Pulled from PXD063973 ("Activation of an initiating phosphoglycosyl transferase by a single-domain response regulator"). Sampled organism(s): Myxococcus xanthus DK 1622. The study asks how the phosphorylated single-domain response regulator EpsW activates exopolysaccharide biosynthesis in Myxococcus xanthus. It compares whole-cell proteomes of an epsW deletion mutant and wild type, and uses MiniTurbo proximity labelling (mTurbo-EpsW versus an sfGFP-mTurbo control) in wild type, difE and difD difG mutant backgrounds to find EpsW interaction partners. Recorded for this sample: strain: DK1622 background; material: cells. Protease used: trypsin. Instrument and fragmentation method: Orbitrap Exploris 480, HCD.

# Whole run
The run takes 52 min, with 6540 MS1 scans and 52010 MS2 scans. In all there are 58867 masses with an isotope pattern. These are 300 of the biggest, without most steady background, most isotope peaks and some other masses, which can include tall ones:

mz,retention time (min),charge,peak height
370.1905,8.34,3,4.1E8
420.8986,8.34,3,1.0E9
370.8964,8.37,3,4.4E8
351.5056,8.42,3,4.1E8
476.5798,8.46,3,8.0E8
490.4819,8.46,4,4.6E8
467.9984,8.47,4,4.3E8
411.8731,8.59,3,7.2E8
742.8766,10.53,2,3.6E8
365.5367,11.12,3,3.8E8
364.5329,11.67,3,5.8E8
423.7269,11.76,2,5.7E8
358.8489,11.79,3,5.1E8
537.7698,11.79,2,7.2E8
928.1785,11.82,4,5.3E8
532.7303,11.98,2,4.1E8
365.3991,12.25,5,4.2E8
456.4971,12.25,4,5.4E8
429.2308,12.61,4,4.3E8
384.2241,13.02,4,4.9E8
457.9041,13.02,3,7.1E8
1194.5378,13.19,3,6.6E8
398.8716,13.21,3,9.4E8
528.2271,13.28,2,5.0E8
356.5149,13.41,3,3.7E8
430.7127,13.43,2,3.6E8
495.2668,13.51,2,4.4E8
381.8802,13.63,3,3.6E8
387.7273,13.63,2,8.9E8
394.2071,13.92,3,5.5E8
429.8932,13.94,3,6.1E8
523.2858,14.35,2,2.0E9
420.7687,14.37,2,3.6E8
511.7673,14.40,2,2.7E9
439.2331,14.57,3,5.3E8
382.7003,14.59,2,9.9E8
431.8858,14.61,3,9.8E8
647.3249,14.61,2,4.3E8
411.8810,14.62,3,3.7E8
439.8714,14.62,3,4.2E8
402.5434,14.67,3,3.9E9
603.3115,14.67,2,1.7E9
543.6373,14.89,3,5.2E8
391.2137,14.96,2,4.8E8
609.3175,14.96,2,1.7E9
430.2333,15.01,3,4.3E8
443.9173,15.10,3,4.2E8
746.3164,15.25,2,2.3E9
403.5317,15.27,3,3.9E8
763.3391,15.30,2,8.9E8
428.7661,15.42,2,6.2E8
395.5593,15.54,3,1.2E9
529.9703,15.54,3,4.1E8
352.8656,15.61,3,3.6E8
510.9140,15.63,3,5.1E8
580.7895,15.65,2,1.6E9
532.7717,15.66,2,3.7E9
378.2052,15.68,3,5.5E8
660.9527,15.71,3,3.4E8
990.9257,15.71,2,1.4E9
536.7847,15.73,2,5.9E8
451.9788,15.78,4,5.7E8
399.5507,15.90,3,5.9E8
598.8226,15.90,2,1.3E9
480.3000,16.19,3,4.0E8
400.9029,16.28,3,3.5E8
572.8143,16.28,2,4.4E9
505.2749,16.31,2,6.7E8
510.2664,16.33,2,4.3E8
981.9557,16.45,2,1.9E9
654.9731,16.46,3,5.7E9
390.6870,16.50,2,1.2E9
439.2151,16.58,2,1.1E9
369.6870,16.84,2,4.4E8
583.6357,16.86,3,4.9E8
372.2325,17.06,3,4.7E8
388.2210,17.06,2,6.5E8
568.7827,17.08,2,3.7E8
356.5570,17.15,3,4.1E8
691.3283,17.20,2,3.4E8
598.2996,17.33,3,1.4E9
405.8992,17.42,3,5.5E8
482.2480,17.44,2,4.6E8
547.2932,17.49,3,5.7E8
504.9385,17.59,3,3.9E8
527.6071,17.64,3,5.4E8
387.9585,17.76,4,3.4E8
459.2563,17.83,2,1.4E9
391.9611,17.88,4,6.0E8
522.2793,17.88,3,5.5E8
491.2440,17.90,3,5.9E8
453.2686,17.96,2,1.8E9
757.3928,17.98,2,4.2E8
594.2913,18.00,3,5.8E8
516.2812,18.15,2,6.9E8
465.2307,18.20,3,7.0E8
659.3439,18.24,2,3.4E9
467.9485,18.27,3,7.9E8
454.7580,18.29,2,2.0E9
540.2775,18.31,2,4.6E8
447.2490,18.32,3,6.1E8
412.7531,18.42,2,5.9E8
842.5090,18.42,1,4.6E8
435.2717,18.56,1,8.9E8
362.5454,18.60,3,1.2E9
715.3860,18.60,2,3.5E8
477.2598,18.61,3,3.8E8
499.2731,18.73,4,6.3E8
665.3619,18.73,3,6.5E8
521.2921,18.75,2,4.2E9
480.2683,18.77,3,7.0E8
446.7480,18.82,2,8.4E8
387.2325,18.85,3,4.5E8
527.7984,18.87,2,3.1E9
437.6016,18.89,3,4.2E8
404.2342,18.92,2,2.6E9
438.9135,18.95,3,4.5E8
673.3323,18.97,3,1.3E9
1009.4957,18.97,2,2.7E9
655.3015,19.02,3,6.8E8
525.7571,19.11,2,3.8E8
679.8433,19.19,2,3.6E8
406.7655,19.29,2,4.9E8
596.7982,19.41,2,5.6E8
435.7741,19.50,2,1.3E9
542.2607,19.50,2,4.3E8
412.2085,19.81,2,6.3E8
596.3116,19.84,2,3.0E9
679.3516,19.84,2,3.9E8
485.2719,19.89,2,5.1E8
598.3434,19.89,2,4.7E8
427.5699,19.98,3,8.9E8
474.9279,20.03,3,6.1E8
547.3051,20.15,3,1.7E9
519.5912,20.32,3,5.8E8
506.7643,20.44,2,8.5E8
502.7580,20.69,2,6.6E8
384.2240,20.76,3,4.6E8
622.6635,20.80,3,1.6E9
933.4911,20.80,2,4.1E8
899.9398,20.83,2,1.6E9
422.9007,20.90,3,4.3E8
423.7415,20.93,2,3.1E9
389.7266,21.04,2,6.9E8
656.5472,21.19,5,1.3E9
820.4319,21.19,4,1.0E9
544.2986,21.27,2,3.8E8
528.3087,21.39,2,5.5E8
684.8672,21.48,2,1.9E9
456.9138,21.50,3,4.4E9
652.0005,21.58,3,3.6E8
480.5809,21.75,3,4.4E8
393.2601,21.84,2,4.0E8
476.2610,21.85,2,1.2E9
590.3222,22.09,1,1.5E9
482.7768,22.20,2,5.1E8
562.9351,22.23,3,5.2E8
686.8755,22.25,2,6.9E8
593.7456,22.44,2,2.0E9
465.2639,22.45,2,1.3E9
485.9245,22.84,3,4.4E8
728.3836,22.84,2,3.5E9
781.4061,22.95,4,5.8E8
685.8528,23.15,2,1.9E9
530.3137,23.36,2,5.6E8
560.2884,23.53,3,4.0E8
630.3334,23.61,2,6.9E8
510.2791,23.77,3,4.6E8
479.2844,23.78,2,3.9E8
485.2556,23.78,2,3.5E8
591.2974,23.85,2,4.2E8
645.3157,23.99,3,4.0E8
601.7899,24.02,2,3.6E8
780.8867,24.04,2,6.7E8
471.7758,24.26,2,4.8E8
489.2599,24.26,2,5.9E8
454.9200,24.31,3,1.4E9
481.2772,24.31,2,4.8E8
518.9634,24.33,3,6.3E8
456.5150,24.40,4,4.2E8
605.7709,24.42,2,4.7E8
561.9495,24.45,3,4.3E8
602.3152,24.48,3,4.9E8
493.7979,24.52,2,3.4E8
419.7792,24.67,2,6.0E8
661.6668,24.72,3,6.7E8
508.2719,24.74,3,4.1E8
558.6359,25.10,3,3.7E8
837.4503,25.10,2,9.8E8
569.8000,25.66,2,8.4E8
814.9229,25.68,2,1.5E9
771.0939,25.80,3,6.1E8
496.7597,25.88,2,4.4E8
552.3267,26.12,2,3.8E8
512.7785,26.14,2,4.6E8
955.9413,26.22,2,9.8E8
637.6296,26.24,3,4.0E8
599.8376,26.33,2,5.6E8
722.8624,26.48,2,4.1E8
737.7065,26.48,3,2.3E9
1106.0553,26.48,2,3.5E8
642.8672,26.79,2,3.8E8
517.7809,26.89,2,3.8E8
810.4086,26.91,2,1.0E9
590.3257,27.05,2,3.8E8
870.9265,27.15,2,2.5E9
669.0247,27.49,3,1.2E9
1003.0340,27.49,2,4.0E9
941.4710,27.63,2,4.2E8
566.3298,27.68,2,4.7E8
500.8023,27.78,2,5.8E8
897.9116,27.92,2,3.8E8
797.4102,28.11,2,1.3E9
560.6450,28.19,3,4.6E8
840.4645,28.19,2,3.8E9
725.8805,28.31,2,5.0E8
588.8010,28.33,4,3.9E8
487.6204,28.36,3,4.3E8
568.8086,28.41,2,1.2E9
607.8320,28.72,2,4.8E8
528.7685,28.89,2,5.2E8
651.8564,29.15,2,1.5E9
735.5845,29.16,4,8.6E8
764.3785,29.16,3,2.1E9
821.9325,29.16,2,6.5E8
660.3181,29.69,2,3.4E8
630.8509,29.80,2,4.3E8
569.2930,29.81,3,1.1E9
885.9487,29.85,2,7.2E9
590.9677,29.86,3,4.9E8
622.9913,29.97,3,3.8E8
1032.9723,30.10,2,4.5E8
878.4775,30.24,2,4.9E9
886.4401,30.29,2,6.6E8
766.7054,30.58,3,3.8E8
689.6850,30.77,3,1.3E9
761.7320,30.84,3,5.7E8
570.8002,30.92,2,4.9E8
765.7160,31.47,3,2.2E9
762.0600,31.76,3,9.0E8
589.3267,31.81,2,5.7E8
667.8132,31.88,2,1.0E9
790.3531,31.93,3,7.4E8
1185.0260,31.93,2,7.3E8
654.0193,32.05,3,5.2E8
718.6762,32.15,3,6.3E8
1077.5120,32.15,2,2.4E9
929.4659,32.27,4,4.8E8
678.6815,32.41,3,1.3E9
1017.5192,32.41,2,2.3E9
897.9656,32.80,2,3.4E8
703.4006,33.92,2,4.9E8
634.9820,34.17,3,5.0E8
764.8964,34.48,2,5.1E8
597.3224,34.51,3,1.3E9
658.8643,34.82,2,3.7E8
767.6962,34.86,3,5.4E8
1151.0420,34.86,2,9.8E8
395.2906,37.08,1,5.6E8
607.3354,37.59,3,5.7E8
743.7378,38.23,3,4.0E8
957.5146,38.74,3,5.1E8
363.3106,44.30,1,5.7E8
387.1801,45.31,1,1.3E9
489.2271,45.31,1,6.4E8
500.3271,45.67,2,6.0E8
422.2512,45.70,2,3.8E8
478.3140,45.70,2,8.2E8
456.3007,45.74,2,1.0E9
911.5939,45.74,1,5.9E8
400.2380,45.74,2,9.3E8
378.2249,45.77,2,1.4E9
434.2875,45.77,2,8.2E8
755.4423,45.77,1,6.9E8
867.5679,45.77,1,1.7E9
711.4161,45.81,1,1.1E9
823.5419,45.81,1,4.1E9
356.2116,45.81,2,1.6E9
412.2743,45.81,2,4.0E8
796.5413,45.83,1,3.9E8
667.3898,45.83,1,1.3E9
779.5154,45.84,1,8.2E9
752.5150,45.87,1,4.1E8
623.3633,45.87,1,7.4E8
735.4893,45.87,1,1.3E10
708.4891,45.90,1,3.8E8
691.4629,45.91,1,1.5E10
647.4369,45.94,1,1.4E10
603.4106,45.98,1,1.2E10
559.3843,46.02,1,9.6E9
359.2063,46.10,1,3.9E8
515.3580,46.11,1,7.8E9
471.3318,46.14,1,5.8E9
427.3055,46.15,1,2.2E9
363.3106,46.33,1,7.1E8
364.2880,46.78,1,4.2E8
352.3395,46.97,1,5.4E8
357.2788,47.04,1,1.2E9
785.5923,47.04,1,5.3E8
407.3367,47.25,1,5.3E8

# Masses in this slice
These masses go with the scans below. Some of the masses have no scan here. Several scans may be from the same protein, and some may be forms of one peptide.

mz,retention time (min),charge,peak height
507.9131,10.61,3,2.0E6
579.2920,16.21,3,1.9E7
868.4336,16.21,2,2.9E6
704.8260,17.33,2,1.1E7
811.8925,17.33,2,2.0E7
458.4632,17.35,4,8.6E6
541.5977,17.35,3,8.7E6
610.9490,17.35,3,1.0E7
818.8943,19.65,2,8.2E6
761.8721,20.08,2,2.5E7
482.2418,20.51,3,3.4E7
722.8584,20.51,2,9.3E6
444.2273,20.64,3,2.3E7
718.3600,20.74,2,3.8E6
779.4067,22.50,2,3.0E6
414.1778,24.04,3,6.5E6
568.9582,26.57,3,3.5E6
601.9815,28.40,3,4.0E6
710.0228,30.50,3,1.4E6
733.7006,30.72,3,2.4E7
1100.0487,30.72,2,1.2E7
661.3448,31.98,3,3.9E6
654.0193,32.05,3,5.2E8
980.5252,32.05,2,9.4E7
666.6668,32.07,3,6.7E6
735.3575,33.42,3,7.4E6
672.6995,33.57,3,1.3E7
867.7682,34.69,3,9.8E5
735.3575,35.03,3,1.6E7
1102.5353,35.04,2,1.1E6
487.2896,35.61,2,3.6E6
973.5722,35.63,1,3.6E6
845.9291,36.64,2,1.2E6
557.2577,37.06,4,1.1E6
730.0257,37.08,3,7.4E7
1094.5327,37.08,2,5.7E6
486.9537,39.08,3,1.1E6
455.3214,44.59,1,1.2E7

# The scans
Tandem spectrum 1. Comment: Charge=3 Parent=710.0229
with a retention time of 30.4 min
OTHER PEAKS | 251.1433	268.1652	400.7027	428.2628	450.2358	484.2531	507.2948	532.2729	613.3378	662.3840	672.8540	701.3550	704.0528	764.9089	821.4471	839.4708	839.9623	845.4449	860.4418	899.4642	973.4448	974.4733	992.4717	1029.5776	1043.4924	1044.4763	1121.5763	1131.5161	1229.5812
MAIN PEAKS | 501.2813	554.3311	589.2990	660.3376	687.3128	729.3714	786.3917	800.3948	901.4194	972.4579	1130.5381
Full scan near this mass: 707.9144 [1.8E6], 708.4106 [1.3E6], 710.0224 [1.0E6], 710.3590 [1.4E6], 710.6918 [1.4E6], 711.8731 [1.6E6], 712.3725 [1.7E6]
Call: AQMDGAILVVSAADGPMPQTR, secure, 99%
Fragment annotation: y7 (786.3917), y6 (729.3714), y4 (501.2813), y8 (901.4194), y9 (972.4579), b8 (800.3948), b7 (687.3128), b9 (899.4642), y10 (1043.4924), y4^2+ (251.1433), y4-NH3 (484.2531)

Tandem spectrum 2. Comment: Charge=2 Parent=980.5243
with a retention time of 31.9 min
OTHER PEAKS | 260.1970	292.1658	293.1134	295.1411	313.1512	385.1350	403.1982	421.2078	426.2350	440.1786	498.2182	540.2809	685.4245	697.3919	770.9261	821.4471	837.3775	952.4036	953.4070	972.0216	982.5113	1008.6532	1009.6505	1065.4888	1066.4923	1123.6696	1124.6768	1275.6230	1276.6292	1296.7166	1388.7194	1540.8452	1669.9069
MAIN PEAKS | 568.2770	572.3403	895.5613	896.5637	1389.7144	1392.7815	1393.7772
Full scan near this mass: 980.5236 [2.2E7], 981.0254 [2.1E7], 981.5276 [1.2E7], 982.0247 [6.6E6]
Call: KYEFPGDDIPIIPGSALK, secure, 99%
Fragment annotation: y6 (572.3403), b4 (568.2770), y9 13C (896.5637), y9 (895.5613), y14 (1392.7815), b12 (1388.7194), b9 13C (1066.4923), b9 (1065.4888), b3 (421.2078), y7 (685.4245), b8 13C (953.4070), b8 (952.4036), b7 (837.3775), internal PGSAL (426.2350), internal PGSA (313.1512), a4 (540.2809), b2 (292.1658), y10 (1008.6532), y2 (260.1970), internal PGDDI (498.2182), b11 (1275.6230), y11 (1123.6696), internal YEF (440.1786), b3-H2O (403.1982), internal YE (293.1134), internal PGDD (385.1350)

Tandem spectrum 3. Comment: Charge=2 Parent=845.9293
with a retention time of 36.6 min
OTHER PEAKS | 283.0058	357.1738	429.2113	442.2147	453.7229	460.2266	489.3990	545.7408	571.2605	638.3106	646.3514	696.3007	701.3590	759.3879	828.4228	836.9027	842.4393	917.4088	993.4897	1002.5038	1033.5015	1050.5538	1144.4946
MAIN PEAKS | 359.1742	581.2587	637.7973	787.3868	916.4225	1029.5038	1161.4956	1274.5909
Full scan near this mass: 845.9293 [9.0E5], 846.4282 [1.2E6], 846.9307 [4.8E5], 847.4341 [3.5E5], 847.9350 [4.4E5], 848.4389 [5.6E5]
Call: NMITGAAQMDGAILVVS, probable, 90%
Fragment annotation: b12 (1161.4956), b13 (1274.5909), b3 (359.1742), b8 (787.3868), b12-NH3 (1144.4946), b4 (460.2266), b6-NH3 (571.2605), a8 (759.3879), b4-H2O (442.2147)

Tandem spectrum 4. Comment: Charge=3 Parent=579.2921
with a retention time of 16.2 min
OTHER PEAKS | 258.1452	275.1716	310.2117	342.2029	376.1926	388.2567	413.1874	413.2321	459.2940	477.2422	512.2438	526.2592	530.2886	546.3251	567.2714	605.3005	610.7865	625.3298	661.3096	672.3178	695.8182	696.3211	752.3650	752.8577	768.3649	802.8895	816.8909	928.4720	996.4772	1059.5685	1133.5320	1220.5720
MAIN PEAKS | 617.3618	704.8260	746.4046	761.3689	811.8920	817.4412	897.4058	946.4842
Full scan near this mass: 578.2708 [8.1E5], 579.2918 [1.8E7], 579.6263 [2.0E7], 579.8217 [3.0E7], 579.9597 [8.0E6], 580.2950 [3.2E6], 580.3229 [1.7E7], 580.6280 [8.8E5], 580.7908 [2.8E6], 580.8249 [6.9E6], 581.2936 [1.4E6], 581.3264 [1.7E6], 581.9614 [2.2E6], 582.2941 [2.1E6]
Call: ITISTSHVEYQTSNR, secure, 99%
Fragment annotation: y13^2+ (761.3689), y12^2+ (704.8260), y14^2+ (811.8920), y7 (897.4058), y8 (996.4772), y11^2+ (661.3096), y6 (768.3649), y9^2+ (567.2714), y10^2+ (610.7865), y4 (477.2422), y5 (605.3005), y13-NH3^2+ (752.8577), y12-H2O^2+ 13C (696.3211), y14-H2O^2+ (802.8895), y13-H2O^2+ (752.3650), y9 (1133.5320), y12-H2O^2+ (695.8182), y10 (1220.5720), y3 (376.1926), b3-H2O (310.2117)

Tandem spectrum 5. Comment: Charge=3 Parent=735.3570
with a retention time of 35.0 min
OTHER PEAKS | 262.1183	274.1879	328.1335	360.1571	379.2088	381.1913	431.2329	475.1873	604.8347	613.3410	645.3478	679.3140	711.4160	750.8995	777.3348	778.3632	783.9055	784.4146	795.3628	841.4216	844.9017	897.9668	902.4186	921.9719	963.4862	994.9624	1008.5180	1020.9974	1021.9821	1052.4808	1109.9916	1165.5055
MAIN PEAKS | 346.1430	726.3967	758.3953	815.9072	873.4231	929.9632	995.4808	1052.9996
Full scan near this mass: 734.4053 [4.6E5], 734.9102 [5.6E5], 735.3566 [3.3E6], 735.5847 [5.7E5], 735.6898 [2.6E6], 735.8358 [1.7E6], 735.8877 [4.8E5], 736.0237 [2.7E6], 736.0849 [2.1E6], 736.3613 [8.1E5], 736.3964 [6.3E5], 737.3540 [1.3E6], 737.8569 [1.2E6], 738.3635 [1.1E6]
Call: VDMLDDPELRELVEM(+15.99)EVR, secure, 99%
Fragment annotation: y12^2+ (758.3953), y14^2+ (873.4231), y15^2+ (929.9632), y16^2+ (995.4808), y17^2+ (1052.9996), y13^2+ (815.9072), y12-CH4SO^2+ (726.3967), b3 (346.1430), y14-CH4SO^2+ (841.4216), y16-CH4SO^2+ (963.4862), y15-CH4SO^2+ (897.9668), y17-CH4SO^2+ (1020.9974), y2 (274.1879), y10^2+ (645.3478), internal DML (360.1571), y13-CH4SO^2+ (783.9055), b3-H2O (328.1335), y5 (679.3140), internal DMLD (475.1873)

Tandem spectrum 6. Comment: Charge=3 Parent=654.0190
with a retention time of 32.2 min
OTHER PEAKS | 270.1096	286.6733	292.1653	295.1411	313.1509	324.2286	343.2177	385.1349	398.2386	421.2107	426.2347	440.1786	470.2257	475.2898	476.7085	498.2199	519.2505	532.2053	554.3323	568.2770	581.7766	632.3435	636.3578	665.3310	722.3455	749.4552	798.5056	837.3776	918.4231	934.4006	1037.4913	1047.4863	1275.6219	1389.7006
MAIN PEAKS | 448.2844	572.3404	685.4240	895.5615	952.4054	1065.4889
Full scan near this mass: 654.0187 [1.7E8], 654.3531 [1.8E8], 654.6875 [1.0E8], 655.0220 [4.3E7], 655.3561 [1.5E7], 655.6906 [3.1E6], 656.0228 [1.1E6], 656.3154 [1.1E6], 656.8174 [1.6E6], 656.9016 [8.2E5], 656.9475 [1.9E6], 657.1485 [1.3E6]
The same neutral mass as scan 2, at another charge and at about the same time. Shared peaks include scan 2's b4, b7, b8, b9, b11, y6, y7 and y9.
Call: KYEFPGDDIPIIPGSALK, secure, 99%
Fragment annotation: y6 (572.3404), b8 (952.4054), y9 (895.5615), y9^2+ (448.2844), b9 (1065.4889), y7 (685.4240), internal PGDD (385.1349), b4 (568.2770), y8 (798.5056), internal IPI (324.2286), internal PGSAL (426.2347), b11 (1275.6219), y6^2+ (286.6733), internal PGDDI (498.2199), a9 (1037.4913), b3 (421.2107), internal PGSA (313.1509), b7 (837.3776), b9-H2O (1047.4863), b10^2+ (581.7766), b8-H2O (934.4006), y6-H2O (554.3323), internal PGD (270.1096), b8^2+ (476.7085), y7^2+ (343.2177), b5 (665.3310), b2 (292.1653), y5 (475.2898), b6 (722.3455), internal YEF (440.1786)

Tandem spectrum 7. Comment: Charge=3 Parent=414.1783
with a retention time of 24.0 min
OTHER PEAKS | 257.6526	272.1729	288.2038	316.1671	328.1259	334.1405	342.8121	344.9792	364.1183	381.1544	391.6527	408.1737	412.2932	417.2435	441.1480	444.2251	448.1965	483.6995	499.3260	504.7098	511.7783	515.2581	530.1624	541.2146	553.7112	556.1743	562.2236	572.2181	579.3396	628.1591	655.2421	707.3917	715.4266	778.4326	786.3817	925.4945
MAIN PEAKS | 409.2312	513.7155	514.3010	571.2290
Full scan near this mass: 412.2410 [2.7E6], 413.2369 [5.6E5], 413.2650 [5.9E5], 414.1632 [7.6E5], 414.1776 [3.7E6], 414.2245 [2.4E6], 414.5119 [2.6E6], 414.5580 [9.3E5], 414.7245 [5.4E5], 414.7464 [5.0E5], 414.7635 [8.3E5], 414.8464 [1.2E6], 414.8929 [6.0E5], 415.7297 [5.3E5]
Compared with scan 5, the neutral mass is about 963.54 Da lighter. Shifted by that mass, divided by the ion's charge: scan 5's y13^2+ to 334.1405 (y5^2+ here), y14^2+ to 391.6527 (y6^2+ here), y15^2+ to 448.1965 (y7^2+ here), y16^2+ to 513.7155 (y8^2+ here), y17^2+ to 571.2290 (y9^2+ here).
Call: VDMLDDPELR and a calcium ion in place of two protons (+37.947 Da), position not fixed by the fragments, probable, 90%
Fragment annotation: y9^2+ (571.2290), y8^2+ (513.7155), y4 (514.3010), y9-H2O^2+ (562.2236), y7^2+ (448.1965), y2 (288.2038), y4^2+ (257.6526), y9^3+ (381.1544), y8^3+ (342.8121), y6^2+ (391.6527), y8-H2O^2+ (504.7098), y5^2+ (334.1405), y3 (417.2435), p-H2O^3+ (408.1737)

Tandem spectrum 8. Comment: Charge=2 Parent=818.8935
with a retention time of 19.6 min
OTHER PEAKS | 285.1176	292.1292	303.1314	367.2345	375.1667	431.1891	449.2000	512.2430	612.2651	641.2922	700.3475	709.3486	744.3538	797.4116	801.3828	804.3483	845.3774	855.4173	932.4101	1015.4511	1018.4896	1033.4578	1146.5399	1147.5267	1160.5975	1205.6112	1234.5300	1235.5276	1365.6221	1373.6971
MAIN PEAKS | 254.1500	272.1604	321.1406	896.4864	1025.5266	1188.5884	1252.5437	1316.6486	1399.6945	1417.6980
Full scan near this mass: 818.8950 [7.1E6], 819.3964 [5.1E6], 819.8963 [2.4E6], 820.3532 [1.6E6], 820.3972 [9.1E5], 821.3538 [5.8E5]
Call: GITISTSHVEYQTSN, secure, 99%
Fragment annotation: b10 (1025.5266), b12 (1316.6486), b11 (1188.5884), b3 (272.1604), y3 (321.1406), b9 (896.4864), b3-H2O (254.1500), b13 (1417.6980), y11 (1252.5437), b13-H2O (1399.6945), internal YQ (292.1292), b4-H2O (367.2345), b8 (797.4116), y4 (449.2000), y4-H2O (431.1891), b13-H2O^2+ (700.3475), y11-NH3 (1235.5276), y3-H2O (303.1314), a11 (1160.5975), y11-H2O (1234.5300), b14-NH3^2+ (744.3538), y5 (612.2651), y12 (1365.6221), b13^2+ (709.3486)

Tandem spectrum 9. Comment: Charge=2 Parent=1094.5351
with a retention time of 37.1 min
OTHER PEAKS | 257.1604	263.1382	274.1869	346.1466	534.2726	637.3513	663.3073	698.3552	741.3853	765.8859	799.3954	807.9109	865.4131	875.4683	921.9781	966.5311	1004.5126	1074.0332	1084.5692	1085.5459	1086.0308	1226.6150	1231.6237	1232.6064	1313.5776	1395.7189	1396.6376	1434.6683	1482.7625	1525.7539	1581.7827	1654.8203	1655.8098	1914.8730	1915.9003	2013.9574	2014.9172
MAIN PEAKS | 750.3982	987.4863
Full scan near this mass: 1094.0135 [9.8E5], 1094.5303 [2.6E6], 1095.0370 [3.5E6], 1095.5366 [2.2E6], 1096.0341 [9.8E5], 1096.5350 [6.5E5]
Compared with scan 5, the neutral mass is about 15.99 Da lighter. Recurring here: that scan's b3 and y2. Moved by the same mass, divided by the ion's charge: scan 5's y5 to 663.3073, y10^2+ to 637.3513, y12^2+ to 750.3982, y13^2+ to 807.9109, y14^2+ to 865.4131.
Call: VDMLDDPELRELVEMEVR, secure, 99%
Fragment annotation: y12^2+ (750.3982), y16^2+ (987.4863), y13^2+ (807.9109), y2 (274.1869), y10^2+ (637.3513), b16 (1914.8730), y4 (534.2726), p-NH3^2+ (1086.0308), p-H2O^2+ (1085.5459), b14 13C (1655.8098), y12-NH3 (1482.7625), b14 (1654.8203), b17 (2013.9574), y8 (1004.5126), y13-NH3^2+ (799.3954), b3 (346.1466), y7 (875.4683), b13 (1525.7539), y5 (663.3073), y14^2+ (865.4131), y2-NH3 (257.1604), y12-H2O^2+ (741.3853), y15^2+ (921.9781)

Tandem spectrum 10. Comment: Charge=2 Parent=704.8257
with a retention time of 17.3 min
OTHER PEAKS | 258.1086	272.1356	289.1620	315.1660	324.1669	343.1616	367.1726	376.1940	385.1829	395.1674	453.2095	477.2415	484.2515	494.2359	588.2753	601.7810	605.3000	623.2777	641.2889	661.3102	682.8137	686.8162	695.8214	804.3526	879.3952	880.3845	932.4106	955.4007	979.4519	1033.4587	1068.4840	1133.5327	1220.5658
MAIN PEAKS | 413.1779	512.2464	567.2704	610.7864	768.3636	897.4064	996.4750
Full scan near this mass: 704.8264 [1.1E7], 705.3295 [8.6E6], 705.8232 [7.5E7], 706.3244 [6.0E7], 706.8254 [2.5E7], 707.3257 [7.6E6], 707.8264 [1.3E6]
Relative to scan 4, the neutral mass is about 327.22 Da lighter. Recurring here: scan 4's y6, y7, y8, y9, y9^2+, y10, y10^2+ and y11^2+.
Call: STSHVEYQTSNR, secure, 99%
Fragment annotation: y7 (897.4064), y8 (996.4750), y9^2+ (567.2704), b4 (413.1779), y6 (768.3636), y10^2+ (610.7864), b5 (512.2464), p-H2O^2+ (695.8214), a4 (385.1829), b6 (641.2889), a5 (484.2515), y5 (605.3000), b4-H2O (395.1674), y4 (477.2415), y9 (1133.5327), y10 (1220.5658), y10-H2O^2+ (601.7810), y3 (376.1940), internal SHV (324.1669), b7 (804.3526), y11^2+ (661.3102), b8 (932.4106), y7-H2O (879.3952), b3-H2O (258.1086), internal SHVE (453.2095), b5-H2O (494.2359), y7-NH3 (880.3845), y2 (289.1620), y8-NH3 (979.4519), b9 (1033.4587), b6-H2O (623.2777), y2-NH3 (272.1356), y5-NH3 (588.2753)

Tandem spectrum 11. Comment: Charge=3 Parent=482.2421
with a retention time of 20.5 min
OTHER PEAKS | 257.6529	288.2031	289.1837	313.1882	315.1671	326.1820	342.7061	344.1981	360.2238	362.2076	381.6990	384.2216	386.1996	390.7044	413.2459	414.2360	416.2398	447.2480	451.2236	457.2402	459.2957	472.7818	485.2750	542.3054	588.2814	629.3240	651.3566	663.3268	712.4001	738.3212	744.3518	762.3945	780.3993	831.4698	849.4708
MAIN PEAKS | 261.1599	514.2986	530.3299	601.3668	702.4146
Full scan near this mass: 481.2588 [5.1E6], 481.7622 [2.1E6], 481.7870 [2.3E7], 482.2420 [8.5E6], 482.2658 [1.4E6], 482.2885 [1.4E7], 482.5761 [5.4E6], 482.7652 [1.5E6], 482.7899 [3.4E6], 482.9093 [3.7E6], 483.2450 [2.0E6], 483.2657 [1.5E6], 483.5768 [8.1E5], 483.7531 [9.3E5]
Compared with scan 7, this peptide measures about 204.19 Da heavier. Recurring here: scan 7's y2, y4 and y4^2+.
Call: NKVDMLDDPELR, secure, 99%
Fragment annotation: y4 (514.2986), b5 (588.2814), y4^2+ (257.6529), y6 (744.3518), y2 (288.2031), b4 (457.2402), y5 (629.3240), y5^2+ (315.1671)

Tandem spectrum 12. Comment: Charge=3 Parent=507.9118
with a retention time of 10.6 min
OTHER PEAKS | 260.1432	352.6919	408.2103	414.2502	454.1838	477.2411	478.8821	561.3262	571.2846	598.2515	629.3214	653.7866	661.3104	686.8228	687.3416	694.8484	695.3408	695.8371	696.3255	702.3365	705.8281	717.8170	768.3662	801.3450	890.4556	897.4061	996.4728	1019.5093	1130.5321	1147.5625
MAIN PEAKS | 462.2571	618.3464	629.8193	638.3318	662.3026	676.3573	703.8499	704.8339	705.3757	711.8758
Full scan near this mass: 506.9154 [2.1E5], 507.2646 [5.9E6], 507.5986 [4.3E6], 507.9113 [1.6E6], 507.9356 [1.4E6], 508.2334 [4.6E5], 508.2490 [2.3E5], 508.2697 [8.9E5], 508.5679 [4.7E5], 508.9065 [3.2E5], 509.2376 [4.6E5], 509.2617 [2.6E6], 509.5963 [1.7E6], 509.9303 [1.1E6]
Against scan 10, the neutral mass is about 113.08 Da heavier. Shared peaks include that scan's y4, y6, y7, y8 and y11^2+.
Call: ISTSHVEYQTSNR, probable, 90%
Fragment annotation: y12^2+ (704.8339), y7 (897.4061), y4 (477.2411), y8 (996.4728), y11^2+ (661.3104), y6 (768.3662)

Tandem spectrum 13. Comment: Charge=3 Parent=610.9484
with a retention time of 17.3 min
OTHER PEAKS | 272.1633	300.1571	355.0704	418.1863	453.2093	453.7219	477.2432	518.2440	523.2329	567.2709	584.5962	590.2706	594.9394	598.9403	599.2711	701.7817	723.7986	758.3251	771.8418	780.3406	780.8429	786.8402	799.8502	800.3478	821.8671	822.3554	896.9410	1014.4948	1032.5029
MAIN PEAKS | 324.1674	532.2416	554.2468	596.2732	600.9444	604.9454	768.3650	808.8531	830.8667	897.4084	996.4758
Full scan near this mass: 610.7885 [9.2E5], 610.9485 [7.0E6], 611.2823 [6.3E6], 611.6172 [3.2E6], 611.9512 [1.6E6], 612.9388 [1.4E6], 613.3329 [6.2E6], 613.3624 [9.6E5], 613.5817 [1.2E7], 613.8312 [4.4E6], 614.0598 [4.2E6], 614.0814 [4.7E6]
Call: unassigned

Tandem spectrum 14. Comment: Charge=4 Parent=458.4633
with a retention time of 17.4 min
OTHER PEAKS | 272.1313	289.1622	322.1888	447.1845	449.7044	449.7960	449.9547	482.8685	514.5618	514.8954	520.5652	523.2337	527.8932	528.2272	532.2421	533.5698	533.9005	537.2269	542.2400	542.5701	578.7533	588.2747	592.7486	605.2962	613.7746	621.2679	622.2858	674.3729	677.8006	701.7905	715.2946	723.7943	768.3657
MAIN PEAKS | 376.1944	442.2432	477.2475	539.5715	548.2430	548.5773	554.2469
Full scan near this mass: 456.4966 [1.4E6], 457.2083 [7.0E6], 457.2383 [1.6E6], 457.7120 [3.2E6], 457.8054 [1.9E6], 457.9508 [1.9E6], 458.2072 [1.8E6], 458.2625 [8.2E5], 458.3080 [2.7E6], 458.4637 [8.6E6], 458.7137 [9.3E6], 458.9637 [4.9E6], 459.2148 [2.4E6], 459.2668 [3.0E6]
Relative to scan 4, the neutral mass is about 94.97 Da heavier. The peaks in common include that scan's y3, y4, y5 and y6.
Call: GITISTSHVEYQTSNR plus a calcium ion in place of two protons (+37.947 Da), site not determined, probable, 90%
Fragment annotation: y14^3+ (554.2469), y3 (376.1944), y4 (477.2475), b10^2+ (532.2421), y12^3+ (482.8685), y13^3+ (520.5652), y2 (289.1622), y6 (768.3657), y5-NH3 (588.2747), b12^2+ (677.8006), b10-H2O^2+ (523.2337), y12-NH3^2+ (715.2946), y5 (605.2962), y12^2+ (723.7943), b11^2+ (613.7746), y2-NH3 (272.1313)

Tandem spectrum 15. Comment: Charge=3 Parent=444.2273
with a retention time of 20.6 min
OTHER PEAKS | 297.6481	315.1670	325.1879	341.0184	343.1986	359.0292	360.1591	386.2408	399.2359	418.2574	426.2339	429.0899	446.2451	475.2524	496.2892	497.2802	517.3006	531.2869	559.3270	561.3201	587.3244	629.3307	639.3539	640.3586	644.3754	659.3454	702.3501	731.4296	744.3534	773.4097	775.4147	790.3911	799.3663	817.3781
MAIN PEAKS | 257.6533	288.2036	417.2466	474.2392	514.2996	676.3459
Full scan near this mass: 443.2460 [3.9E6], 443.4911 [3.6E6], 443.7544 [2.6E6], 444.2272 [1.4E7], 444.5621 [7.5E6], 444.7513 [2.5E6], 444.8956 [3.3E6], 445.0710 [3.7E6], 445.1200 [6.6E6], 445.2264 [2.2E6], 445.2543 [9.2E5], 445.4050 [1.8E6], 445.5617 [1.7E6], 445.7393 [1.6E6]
Compared with scan 11, the neutral mass is about 114.04 Da lighter. The peaks in common include that scan's y2, y4, y4^2+, y5, y5^2+ and y6. Shifted by that mass: scan 11's b4 to 343.1986 (b3 here), b5 to 474.2392 (b4 here).
Call: KVDMLDDPELR, secure, 99%
Fragment annotation: y4 (514.2996), y4^2+ (257.6533), y2 (288.2036), b4 (474.2392), y3 (417.2466), b6 (702.3501), b5 (587.3244), y6 (744.3534), b7 (817.3781), b3 (343.1986), y5 (629.3307), y3-H2O (399.2359), a5 (559.3270), a4 (446.2451), b7-H2O (799.3663), y4-H2O (496.2892), b3-H2O (325.1879), y5^2+ (315.1670), internal DML (360.1591)

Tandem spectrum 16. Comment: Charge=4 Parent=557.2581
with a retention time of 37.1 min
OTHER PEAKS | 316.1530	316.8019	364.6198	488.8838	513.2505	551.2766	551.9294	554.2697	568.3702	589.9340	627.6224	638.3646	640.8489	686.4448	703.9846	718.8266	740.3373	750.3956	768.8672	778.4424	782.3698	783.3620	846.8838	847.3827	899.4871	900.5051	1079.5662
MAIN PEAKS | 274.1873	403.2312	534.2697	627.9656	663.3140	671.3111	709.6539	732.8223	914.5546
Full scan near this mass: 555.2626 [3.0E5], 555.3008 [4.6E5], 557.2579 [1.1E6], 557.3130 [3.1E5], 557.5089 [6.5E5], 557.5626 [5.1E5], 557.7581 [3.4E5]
Call: unidentified

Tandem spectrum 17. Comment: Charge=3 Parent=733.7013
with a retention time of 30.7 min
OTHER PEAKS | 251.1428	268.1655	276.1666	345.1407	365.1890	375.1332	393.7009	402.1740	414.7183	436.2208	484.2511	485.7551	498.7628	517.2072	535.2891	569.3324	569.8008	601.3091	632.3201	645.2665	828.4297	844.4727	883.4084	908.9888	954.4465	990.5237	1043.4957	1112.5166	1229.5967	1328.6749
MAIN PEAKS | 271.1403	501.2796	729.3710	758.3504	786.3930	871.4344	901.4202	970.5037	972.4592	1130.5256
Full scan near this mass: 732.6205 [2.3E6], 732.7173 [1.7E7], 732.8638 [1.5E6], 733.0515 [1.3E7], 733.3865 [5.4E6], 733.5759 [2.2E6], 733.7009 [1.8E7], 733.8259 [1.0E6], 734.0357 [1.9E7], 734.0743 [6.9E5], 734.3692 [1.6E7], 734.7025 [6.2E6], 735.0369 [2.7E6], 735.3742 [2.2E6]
Relative to scan 1, this peptide measures about 71.04 Da heavier. Recurring here: that scan's y4, y4^2+, y6, y7, y8, y9 and y10. Shifted by that mass: that scan's b7 to 758.3504 (b8 here), b8 to 871.4344 (b9 here), b9 to 970.5037 (b10 here).
Call: AAQMDGAILVVSAADGPMPQTR, secure, 99%
Fragment annotation: y7 (786.3930), y6 (729.3710), y4 (501.2796), y8 (901.4202), y9 (972.4592), b9 (871.4344), y11 (1130.5256), b8 (758.3504), b10 (970.5037), b3 (271.1403), y10 (1043.4957), y12 (1229.5967), b7 (645.2665), y6^2+ (365.1890), internal SAAD (345.1407), y4^2+ (251.1428), y9-H2O (954.4465), y2 (276.1666), y11-H2O (1112.5166), b5 (517.2072), y7^2+ (393.7009), internal QMD (375.1332), y4-NH3 (484.2511), y13 (1328.6749), y5 (632.3201), y8-H2O (883.4084)

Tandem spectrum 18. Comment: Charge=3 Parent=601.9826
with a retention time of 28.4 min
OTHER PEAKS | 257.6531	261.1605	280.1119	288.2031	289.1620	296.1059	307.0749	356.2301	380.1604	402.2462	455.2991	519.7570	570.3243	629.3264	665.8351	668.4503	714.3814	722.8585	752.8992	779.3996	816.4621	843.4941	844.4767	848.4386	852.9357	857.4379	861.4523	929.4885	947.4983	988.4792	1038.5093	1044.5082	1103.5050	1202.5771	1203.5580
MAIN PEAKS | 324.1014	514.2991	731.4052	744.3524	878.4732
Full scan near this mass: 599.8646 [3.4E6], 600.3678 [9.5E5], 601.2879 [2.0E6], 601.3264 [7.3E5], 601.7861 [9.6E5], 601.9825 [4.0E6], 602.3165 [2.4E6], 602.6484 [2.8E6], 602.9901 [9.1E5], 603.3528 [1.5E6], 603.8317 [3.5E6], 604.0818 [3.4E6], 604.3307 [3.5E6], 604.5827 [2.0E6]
Compared with scan 11, the neutral mass is about 359.22 Da heavier. Recurring here: scan 11's y2, y4, y4^2+, y5 and y6. Moved by the same mass: scan 11's b4 to 816.4621 (b7 here), b5 to 947.4983 (b8 here).
Call: VFLNKVDMLDDPELR, secure, 99%
Fragment annotation: y4 (514.2991), y6 (744.3524), y9 (1103.5050), y5 (629.3264), y13^2+ (779.3996), y2 (288.2031), y7 (857.4379), y10 (1202.5771), y4^2+ (257.6531), b8 (947.4983), b7 (816.4621), y14^2+ (852.9357), y8 (988.4792), y12^2+ (722.8585), y11^2+ (665.8351), internal LNKV (455.2991), b8-H2O (929.4885), internal LNK (356.2301), internal FL (261.1605)

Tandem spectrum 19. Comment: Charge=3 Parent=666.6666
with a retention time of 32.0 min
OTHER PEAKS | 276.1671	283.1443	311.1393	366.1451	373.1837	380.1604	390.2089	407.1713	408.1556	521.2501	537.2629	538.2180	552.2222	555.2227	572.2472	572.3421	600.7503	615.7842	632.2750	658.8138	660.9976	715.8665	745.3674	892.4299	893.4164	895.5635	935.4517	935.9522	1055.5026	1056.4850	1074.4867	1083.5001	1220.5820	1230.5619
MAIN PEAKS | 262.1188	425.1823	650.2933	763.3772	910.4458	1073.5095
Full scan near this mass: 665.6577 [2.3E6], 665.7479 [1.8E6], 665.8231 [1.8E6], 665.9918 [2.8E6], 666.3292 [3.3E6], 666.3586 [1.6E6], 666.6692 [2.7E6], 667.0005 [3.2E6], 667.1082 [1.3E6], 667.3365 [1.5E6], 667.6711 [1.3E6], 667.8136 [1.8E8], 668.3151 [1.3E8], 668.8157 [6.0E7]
Call: KYEFPGDDIPIIPGSALK plus a calcium ion in place of two protons (+37.947 Da), site not determined, outside chance, 25%
Fragment annotation: y6 (572.3421), p-NH3^3+ (660.9976), y17^2+ 13C (935.9522), b9^2+ (552.2222), y9 (895.5635), y17^2+ (935.4517), y14^2+ (715.8665), b10^2+ (600.7503)

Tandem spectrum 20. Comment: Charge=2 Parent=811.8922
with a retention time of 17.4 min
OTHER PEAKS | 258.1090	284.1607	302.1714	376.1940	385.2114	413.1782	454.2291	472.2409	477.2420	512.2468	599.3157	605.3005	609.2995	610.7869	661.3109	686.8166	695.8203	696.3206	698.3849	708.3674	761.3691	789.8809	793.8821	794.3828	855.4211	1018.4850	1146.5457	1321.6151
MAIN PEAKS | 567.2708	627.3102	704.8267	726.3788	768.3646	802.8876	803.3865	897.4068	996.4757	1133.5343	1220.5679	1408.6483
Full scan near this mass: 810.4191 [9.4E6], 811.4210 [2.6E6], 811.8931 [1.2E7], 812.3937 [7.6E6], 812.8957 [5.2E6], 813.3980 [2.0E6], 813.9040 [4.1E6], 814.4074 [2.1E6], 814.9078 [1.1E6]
Against scan 12, this peptide measures about 101.06 Da heavier. Shared peaks include that scan's y4, y6, y7, y8, y11^2+ and y12^2+.
Call: TISTSHVEYQTSNR, secure, 99%
Fragment annotation: y7 (897.4068), y12^2+ (704.8267), y8 (996.4757), y9 (1133.5343), y12 (1408.6483), p-NH3^2+ (803.3865), y6 (768.3646), y9^2+ (567.2708), y10 (1220.5679), b7 (726.3788), p-H2O^2+ (802.8876), b6 (627.3102), y10^2+ (610.7869), y11^2+ (661.3109), y4 (477.2420), b6-H2O (609.2995), y5 (605.3005), b8 (855.4211), a6 (599.3157), y11 (1321.6151), b3 (302.1714), y3 (376.1940), y12-NH3^2+ (696.3206), y12-H2O^2+ (695.8203), b3-H2O (284.1607), b4-H2O (385.2114), y13^2+ (761.3691), b5-H2O (472.2409), internal STSH (413.1782), b10 (1146.5457), a7 (698.3849), b7-H2O (708.3674), b9 (1018.4850)

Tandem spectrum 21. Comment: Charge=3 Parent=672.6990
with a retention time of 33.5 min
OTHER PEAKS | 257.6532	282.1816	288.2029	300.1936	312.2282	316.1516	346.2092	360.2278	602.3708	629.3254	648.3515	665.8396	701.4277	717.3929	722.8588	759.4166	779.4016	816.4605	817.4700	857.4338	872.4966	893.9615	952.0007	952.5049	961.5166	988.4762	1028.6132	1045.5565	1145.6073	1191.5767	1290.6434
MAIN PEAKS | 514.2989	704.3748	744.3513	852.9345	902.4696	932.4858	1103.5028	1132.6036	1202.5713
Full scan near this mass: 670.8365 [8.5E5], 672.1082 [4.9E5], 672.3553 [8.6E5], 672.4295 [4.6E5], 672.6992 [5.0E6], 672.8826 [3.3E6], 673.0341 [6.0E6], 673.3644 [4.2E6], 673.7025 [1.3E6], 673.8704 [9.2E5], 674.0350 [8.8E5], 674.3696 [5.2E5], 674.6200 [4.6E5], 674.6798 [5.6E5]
Relative to scan 18, the neutral mass is about 212.15 Da heavier. Shared peaks include scan 18's y7, y8, y9, y10, y11^2+, y12^2+, y13^2+ and y14^2+. Moved by the same mass: scan 18's b7 to 1028.6132 (b9 here).
Call: IVVFLNKVDMLDDPELR, secure, 99%
Fragment annotation: y4 (514.2989), y15^2+ (902.4696), y9 (1103.5028), y6 (744.3513), y14^2+ (852.9345), y10 (1202.5713), y5 (629.3254), y7 (857.4338), y13^2+ (779.4016), y2 (288.2029), y8 (988.4762), b3 (312.2282), y12^2+ (722.8588), b9 (1028.6132), y16^2+ 13C (952.5049), y15-NH3^2+ (893.9615), y4^2+ (257.6532), y16^2+ (952.0007), y11^2+ (665.8396), internal VFL (360.2278)

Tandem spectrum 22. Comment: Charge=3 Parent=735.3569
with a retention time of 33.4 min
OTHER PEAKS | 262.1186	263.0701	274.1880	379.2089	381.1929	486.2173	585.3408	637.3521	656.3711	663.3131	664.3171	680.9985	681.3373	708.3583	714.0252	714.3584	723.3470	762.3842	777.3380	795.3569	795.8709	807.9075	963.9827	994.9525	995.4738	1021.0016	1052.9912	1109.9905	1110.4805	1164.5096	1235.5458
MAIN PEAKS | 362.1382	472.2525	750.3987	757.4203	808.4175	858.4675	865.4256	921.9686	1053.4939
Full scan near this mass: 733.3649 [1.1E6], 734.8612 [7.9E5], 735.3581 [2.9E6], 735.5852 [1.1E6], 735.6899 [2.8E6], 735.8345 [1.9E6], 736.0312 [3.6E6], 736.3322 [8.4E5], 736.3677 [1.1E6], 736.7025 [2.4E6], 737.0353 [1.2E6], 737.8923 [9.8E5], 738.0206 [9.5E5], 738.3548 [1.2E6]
Compared with scan 9, this peptide measures about 15.99 Da heavier. The peaks in common include that scan's y2, y5, y10^2+, y12^2+, y13^2+, y14^2+ and y15^2+. Shifted by that mass: that scan's b3 to 362.1382.
Call: VDM(+15.99)LDDPELRELVEMEVR, secure, 99%
Fragment annotation: y12^2+ (750.3987), y14^2+ (865.4256), y15^2+ (921.9686), y17^2+ 13C (1053.4939), b3 (362.1382), p-CH4SO^3+ 13C (714.3584), y13^2+ (807.9075), y17^2+ (1052.9912), internal DM(+15.99) (263.0701), y10^2+ (637.3521), y2 (274.1880), p-CH4SO^3+ (714.0252), y6 (762.3842), y5 (663.3131), y17-CH4SO^2+ (1021.0016)

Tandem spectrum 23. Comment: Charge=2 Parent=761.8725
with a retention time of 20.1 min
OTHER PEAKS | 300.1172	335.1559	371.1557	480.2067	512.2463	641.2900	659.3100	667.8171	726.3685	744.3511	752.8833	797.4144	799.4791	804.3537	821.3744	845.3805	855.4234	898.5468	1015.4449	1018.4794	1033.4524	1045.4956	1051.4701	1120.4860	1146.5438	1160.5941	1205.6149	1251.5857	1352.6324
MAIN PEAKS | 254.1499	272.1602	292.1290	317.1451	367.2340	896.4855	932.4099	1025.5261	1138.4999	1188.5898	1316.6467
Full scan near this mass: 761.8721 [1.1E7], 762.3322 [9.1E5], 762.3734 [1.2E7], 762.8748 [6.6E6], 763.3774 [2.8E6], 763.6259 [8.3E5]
Compared with scan 8, this peptide measures about 114.04 Da lighter. Recurring here: scan 8's b3, b8, b9, b10, b11 and b12. Shifted by that mass: that scan's y4 to 335.1559 (y3 here), y11 to 1138.4999 (y10 here), y12 to 1251.5857 (y11 here).
Call: GITISTSHVEYQTS, secure, 99%
Fragment annotation: b10 (1025.5261), b3 (272.1602), b12 (1316.6467), b11 (1188.5898), b3-H2O (254.1499), internal YQ (292.1290), y10 (1138.4999), y8-H2O (932.4099), b4-H2O (367.2340), b9 (896.4855), y3-H2O (317.1451), y9-H2O (1033.4524), y10-H2O (1120.4860), b8 (797.4144), y11 (1251.5857), y3 (335.1559), y7-H2O (845.3805), y12 (1352.6324), y4-H2O (480.2067), y9 (1051.4701), y12-H2O^2+ (667.8171), a11 (1160.5941)

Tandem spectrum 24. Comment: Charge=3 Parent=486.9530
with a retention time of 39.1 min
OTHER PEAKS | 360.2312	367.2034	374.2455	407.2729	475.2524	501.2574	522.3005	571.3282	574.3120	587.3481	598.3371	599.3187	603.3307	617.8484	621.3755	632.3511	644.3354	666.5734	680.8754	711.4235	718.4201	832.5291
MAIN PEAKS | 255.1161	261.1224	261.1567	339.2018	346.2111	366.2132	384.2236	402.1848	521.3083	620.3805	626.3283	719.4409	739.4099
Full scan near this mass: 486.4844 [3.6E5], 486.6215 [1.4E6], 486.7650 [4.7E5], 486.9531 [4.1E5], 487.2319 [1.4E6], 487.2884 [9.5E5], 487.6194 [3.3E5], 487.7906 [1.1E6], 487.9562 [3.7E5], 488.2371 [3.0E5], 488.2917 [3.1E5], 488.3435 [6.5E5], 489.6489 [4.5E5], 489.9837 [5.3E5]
Call: (-17.03)-QVGVPYIVVFLNK, probable, 90%
Fragment annotation: y6 (719.4409), y4 (521.3083), y5 (620.3805), y2 (261.1567), a4 (339.2018), y3 (374.2455), y7 (832.5291), b4 (367.2034), y6^2+ (360.2312)

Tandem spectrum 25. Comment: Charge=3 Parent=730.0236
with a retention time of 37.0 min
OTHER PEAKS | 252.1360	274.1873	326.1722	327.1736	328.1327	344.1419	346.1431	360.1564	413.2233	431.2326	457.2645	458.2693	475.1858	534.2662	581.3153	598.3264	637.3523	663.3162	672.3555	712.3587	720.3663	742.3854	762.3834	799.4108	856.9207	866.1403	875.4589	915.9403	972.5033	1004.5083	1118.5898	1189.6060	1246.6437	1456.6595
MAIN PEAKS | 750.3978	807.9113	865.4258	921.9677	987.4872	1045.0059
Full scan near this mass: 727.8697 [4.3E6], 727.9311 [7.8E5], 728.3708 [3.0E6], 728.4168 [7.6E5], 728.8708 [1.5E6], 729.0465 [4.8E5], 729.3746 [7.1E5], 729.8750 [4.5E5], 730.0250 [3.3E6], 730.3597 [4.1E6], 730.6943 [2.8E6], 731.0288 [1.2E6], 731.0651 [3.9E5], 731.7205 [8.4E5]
Same neutral mass as scan 9, in a different charge state and at about the same time. Recurring here: that scan's y7, y8, y10^2+, y12^2+, y13^2+, y14^2+, y15^2+ and y16^2+.
Call: VDMLDDPELRELVEMEVR, secure, 99%
Fragment annotation: y12^2+ (750.3978), y14^2+ (865.4258), y15^2+ (921.9677), y16^2+ (987.4872), y17^2+ (1045.0059), y13^2+ (807.9113), b3 (346.1431), y2 (274.1873), y10^2+ (637.3523), y5 (663.3162), y6 (762.3834), b3-H2O (328.1327), internal DML (360.1564), y4 (534.2662), internal DMLD (475.1858), y8 (1004.5083), y7 (875.4589)

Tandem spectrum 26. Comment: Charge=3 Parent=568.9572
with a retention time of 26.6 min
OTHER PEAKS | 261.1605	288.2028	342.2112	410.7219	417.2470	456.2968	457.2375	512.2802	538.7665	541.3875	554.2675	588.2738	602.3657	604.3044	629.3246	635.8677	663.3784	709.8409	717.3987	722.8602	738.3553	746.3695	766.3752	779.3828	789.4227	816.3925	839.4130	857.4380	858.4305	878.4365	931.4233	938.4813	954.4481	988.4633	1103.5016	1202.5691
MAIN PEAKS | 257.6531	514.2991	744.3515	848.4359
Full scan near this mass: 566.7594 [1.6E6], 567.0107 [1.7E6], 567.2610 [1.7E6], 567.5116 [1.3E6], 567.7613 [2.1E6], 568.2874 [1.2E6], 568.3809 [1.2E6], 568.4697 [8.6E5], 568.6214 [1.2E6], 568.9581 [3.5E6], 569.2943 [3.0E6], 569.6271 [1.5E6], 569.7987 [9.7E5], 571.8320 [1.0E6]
Against scan 18, the neutral mass is about 99.08 Da lighter. Recurring here: that scan's y4^2+, y5, y6, y7, y8, y9, y10 and y12^2+. Moved by the same mass: scan 18's b7 to 717.3987 (b6 here), b8 to 848.4359 (b7 here).
Call: FLNKVDMLDDPELR, secure, 99%
Fragment annotation: y4 (514.2991), y6 (744.3515), b7 (848.4359), y4^2+ (257.6531), y5 (629.3246), y2 (288.2028), b6 (717.3987), y7 (857.4380), y12^2+ (722.8602), y9 (1103.5016), b2 (261.1605), y10 (1202.5691), y3 (417.2470), internal NKV (342.2112), internal NKVD (457.2375), y8 (988.4633), b5 (602.3657)

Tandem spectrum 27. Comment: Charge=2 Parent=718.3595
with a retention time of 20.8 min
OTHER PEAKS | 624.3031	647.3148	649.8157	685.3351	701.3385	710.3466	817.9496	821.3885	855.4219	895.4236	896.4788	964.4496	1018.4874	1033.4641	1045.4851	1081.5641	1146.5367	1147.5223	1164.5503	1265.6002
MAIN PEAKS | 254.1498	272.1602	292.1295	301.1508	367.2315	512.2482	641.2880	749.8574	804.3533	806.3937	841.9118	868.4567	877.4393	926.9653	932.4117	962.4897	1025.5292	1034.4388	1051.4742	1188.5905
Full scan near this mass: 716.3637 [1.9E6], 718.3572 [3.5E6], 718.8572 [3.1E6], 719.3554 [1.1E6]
Relative to scan 23, the neutral mass is about 87.03 Da lighter. Shared peaks include scan 23's b3, b9, b10 and b11. Moved by the same mass: scan 23's y9 to 964.4496 (y8 here), y10 to 1051.4742 (y9 here), y11 to 1164.5503 (y10 here), y12 to 1265.6002 (y11 here).
Call: GITISTSHVEYQT, secure, 99%
Fragment annotation: b10 (1025.5292), b3 (272.1602), b3-H2O (254.1498), b11 (1188.5905), y9 (1051.4742), internal YQ (292.1295), y9-NH3 (1034.4388), b4-H2O (367.2315), b9 (896.4788), y11 (1265.6002), y10-H2O (1146.5367), b12-H2O^2+ (649.8157), y10 (1164.5503), y10-NH3 (1147.5223), y8 (964.4496), y11-H2O^2+ (624.3031), y9-H2O (1033.4641)

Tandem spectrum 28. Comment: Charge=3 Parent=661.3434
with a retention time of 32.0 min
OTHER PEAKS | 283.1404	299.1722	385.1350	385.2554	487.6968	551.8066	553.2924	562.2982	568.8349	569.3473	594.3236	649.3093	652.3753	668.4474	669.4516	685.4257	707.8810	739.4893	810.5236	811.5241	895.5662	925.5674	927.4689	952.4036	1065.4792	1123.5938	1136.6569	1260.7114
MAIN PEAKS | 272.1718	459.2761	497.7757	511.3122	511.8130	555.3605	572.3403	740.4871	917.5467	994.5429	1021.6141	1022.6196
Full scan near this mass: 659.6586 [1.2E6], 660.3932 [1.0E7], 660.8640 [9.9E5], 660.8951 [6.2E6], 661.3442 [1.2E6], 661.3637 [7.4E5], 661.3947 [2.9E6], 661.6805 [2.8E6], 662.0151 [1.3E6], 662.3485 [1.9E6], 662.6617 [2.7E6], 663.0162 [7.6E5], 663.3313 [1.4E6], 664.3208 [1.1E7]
Call: unassigned

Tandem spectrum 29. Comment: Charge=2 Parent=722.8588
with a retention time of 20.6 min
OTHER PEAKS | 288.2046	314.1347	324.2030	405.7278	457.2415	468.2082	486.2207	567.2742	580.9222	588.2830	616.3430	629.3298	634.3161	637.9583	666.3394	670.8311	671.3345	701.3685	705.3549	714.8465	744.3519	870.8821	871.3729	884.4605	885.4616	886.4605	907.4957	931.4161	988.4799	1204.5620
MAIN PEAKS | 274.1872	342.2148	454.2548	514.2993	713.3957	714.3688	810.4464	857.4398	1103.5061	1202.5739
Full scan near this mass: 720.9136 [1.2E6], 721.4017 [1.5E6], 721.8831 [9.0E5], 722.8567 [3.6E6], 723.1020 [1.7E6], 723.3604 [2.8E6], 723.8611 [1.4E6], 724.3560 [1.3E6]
Same neutral mass as scan 11, in a different charge state and at about the same time. Shared peaks include that scan's b4, b5, y2, y4, y5 and y6.
Call: NKVDMLDDPELR, secure, 99%
Fragment annotation: y4 (514.2993), y9 (1103.5061), y10 (1202.5739), b3 (342.2148), y7 (857.4398), y8 (988.4799), y2 (288.2046), b8 (931.4161), y5 (629.3298), y6 (744.3519), b4 (457.2415), b3-H2O (324.2030), b6 (701.3685), b5 (588.2830)

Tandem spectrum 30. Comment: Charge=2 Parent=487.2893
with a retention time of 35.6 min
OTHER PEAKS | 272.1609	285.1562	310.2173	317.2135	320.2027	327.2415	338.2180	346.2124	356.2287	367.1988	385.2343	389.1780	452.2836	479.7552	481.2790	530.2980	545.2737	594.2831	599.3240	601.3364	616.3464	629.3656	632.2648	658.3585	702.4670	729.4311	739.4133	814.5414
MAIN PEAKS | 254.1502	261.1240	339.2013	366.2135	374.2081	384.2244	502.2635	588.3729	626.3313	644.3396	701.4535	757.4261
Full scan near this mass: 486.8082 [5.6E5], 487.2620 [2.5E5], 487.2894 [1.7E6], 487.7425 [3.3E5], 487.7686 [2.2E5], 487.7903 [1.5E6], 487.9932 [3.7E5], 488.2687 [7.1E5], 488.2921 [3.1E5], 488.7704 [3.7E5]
Call: QVGVPYIVV, secure, 98%
Fragment annotation: b6 (644.3396), b4 (384.2244), b7 (757.4261), internal PY (261.1240), internal PYI (374.2081), b6-H2O (626.3313), internal GVP (254.1502), b4-H2O (366.2135), a7 (729.4311), b7-H2O (739.4133), b3 (285.1562), a4 (356.2287), b5 (481.2790), b4-NH3 (367.1988), a6 (616.3464)

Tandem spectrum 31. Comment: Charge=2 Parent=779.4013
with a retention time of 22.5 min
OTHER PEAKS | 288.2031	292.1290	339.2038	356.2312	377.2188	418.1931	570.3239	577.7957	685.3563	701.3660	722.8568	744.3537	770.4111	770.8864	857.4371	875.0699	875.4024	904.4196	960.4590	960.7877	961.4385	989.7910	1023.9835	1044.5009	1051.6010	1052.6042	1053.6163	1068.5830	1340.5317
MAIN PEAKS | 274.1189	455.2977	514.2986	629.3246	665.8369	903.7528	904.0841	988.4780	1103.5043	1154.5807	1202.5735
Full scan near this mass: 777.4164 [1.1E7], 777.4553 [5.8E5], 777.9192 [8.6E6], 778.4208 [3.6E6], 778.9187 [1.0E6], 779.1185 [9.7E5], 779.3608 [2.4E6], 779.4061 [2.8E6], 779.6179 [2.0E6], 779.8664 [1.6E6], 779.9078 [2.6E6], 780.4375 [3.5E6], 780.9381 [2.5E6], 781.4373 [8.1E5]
Compared with scan 11, the neutral mass is about 113.08 Da heavier. Recurring here: scan 11's y2, y4, y5 and y6. Shifted by that mass: scan 11's b4 to 570.3239 (b5 here), b5 to 701.3660 (b6 here).
Call: LNKVDMLDDPELR, secure, 99%
Fragment annotation: y4 (514.2986), y9 (1103.5043), y10 (1202.5735), b4 (455.2977), y11^2+ (665.8369), y8 (988.4780), y5 (629.3246), y7 (857.4371), y6 (744.3537), b9 (1044.5009), y2 (288.2031), y12^2+ (722.8568), p-NH3^2+ (770.8864), b3 (356.2312), b5 (570.3239), b3-NH3 (339.2038), b6 (701.3660)

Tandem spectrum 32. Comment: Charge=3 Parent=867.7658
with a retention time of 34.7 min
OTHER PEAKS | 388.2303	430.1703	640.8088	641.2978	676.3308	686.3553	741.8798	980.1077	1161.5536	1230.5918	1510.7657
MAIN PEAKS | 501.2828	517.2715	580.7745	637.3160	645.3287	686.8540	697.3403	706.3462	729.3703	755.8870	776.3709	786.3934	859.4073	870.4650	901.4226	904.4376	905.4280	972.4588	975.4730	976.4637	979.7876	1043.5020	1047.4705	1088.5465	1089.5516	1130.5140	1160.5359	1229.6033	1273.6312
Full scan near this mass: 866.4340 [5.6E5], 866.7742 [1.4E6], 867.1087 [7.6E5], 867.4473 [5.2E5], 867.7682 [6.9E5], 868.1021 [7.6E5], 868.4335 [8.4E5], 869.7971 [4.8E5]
Compared with scan 17, the neutral mass is about 402.19 Da heavier. Recurring here: that scan's y4, y6, y7, y8, y9, y10, y11 and y12. Shifted by that mass: scan 17's b7 to 1047.4705 (b11 here), b8 to 1160.5359 (b12 here), b9 to 1273.6312 (b13 here).
Call: MITGAAQMDGAILVVSAADGPMPQTR, probable, 90%
Fragment annotation: y7 (786.3934), y9 (972.4588), y6 (729.3703), y8 (901.4226), b12 (1160.5359), y11 (1130.5140), y4 (501.2828), b11 (1047.4705), y10 (1043.5020), b13 (1273.6312), y12 (1229.6033)

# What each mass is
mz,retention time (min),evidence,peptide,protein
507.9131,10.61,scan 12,ISTSHVEYQTSNR,tuf1 (or a close relative)
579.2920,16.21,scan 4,ITISTSHVEYQTSNR,tuf1 (or a close relative)
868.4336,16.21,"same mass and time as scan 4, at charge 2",ITISTSHVEYQTSNR,tuf1 (or a close relative)
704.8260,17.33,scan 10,STSHVEYQTSNR,tuf1 (or a close relative)
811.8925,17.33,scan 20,TISTSHVEYQTSNR,tuf1 (or a close relative)
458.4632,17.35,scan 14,"GITISTSHVEYQTSNR plus a calcium ion in place of two protons (+37.947 Da), site not determined",tuf1 (or a close relative)
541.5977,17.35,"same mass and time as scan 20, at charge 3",TISTSHVEYQTSNR,tuf1 (or a close relative)
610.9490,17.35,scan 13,unknown,-
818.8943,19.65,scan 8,GITISTSHVEYQTSN,tuf1 (or a close relative)
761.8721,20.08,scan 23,GITISTSHVEYQTS,tuf1 (or a close relative)
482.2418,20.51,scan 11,NKVDMLDDPELR,tuf1 (or a close relative)
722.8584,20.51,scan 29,NKVDMLDDPELR,tuf1 (or a close relative)
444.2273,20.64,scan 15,KVDMLDDPELR,tuf1 (or a close relative)
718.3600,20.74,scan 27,GITISTSHVEYQT,tuf1 (or a close relative)
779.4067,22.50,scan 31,LNKVDMLDDPELR,tuf1 (or a close relative)
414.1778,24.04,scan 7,VDMLDDPELR with a calcium ion in place of two protons (+37.947 Da) (unlocalised),tuf1 (or a close relative)
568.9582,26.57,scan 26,FLNKVDMLDDPELR,tuf1 (or a close relative)
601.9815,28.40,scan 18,VFLNKVDMLDDPELR,tuf1 (or a close relative)
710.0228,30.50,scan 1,AQMDGAILVVSAADGPMPQTR,tuf1 (or a close relative)
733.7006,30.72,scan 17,AAQMDGAILVVSAADGPMPQTR,tuf1 (or a close relative)
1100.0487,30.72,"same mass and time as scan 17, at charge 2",AAQMDGAILVVSAADGPMPQTR,tuf1 (or a close relative)
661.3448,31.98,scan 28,unknown,-
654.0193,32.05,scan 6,KYEFPGDDIPIIPGSALK,tuf1 (or a close relative)
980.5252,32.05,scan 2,KYEFPGDDIPIIPGSALK,tuf1 (or a close relative)
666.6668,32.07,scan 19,KYEFPGDDIPIIPGSALK with a calcium ion in place of two protons (+37.947 Da) (unlocalised) (only a guess),"tuf1 (or a close relative), if the peptide is right"
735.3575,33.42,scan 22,VDM(+15.99)LDDPELRELVEMEVR,tuf1 (or a close relative)
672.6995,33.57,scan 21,IVVFLNKVDMLDDPELR,tuf1 (or a close relative)
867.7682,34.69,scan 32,MITGAAQMDGAILVVSAADGPMPQTR,tuf1 (or a close relative)
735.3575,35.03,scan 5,VDMLDDPELRELVEM(+15.99)EVR,tuf1 (or a close relative)
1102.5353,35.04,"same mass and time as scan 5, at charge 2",VDMLDDPELRELVEM(+15.99)EVR,tuf1 (or a close relative)
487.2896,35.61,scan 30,QVGVPYIVV,tuf1 (or a close relative)
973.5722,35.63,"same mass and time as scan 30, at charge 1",QVGVPYIVV,tuf1 (or a close relative)
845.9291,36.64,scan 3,NMITGAAQMDGAILVVS,tuf1 (or a close relative)
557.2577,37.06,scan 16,unknown,-
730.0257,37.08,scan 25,VDMLDDPELRELVEMEVR,tuf1 (or a close relative)
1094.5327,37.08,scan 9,VDMLDDPELRELVEMEVR,tuf1 (or a close relative)
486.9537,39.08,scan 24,(-17.03)-QVGVPYIVVFLNK,tuf1 (or a close relative)
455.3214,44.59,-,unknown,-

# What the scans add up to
- Scans 1, 2, 3, 4, 5, 6, 7, 8, 9, 10, 11, 12, 14, 15, 17, 18, 20, 21, 22, 23, 24, 25, 26, 27, 29, 30, 31 and 32: 23 peptides of Elongation factor Tu 1 (tuf1, Q1D7V1). These scans cover residues 60-75, 91-117, 125-155 and 160-177 of its 396 residues. Each could also come from a close relative. Scan 19 may belong here too.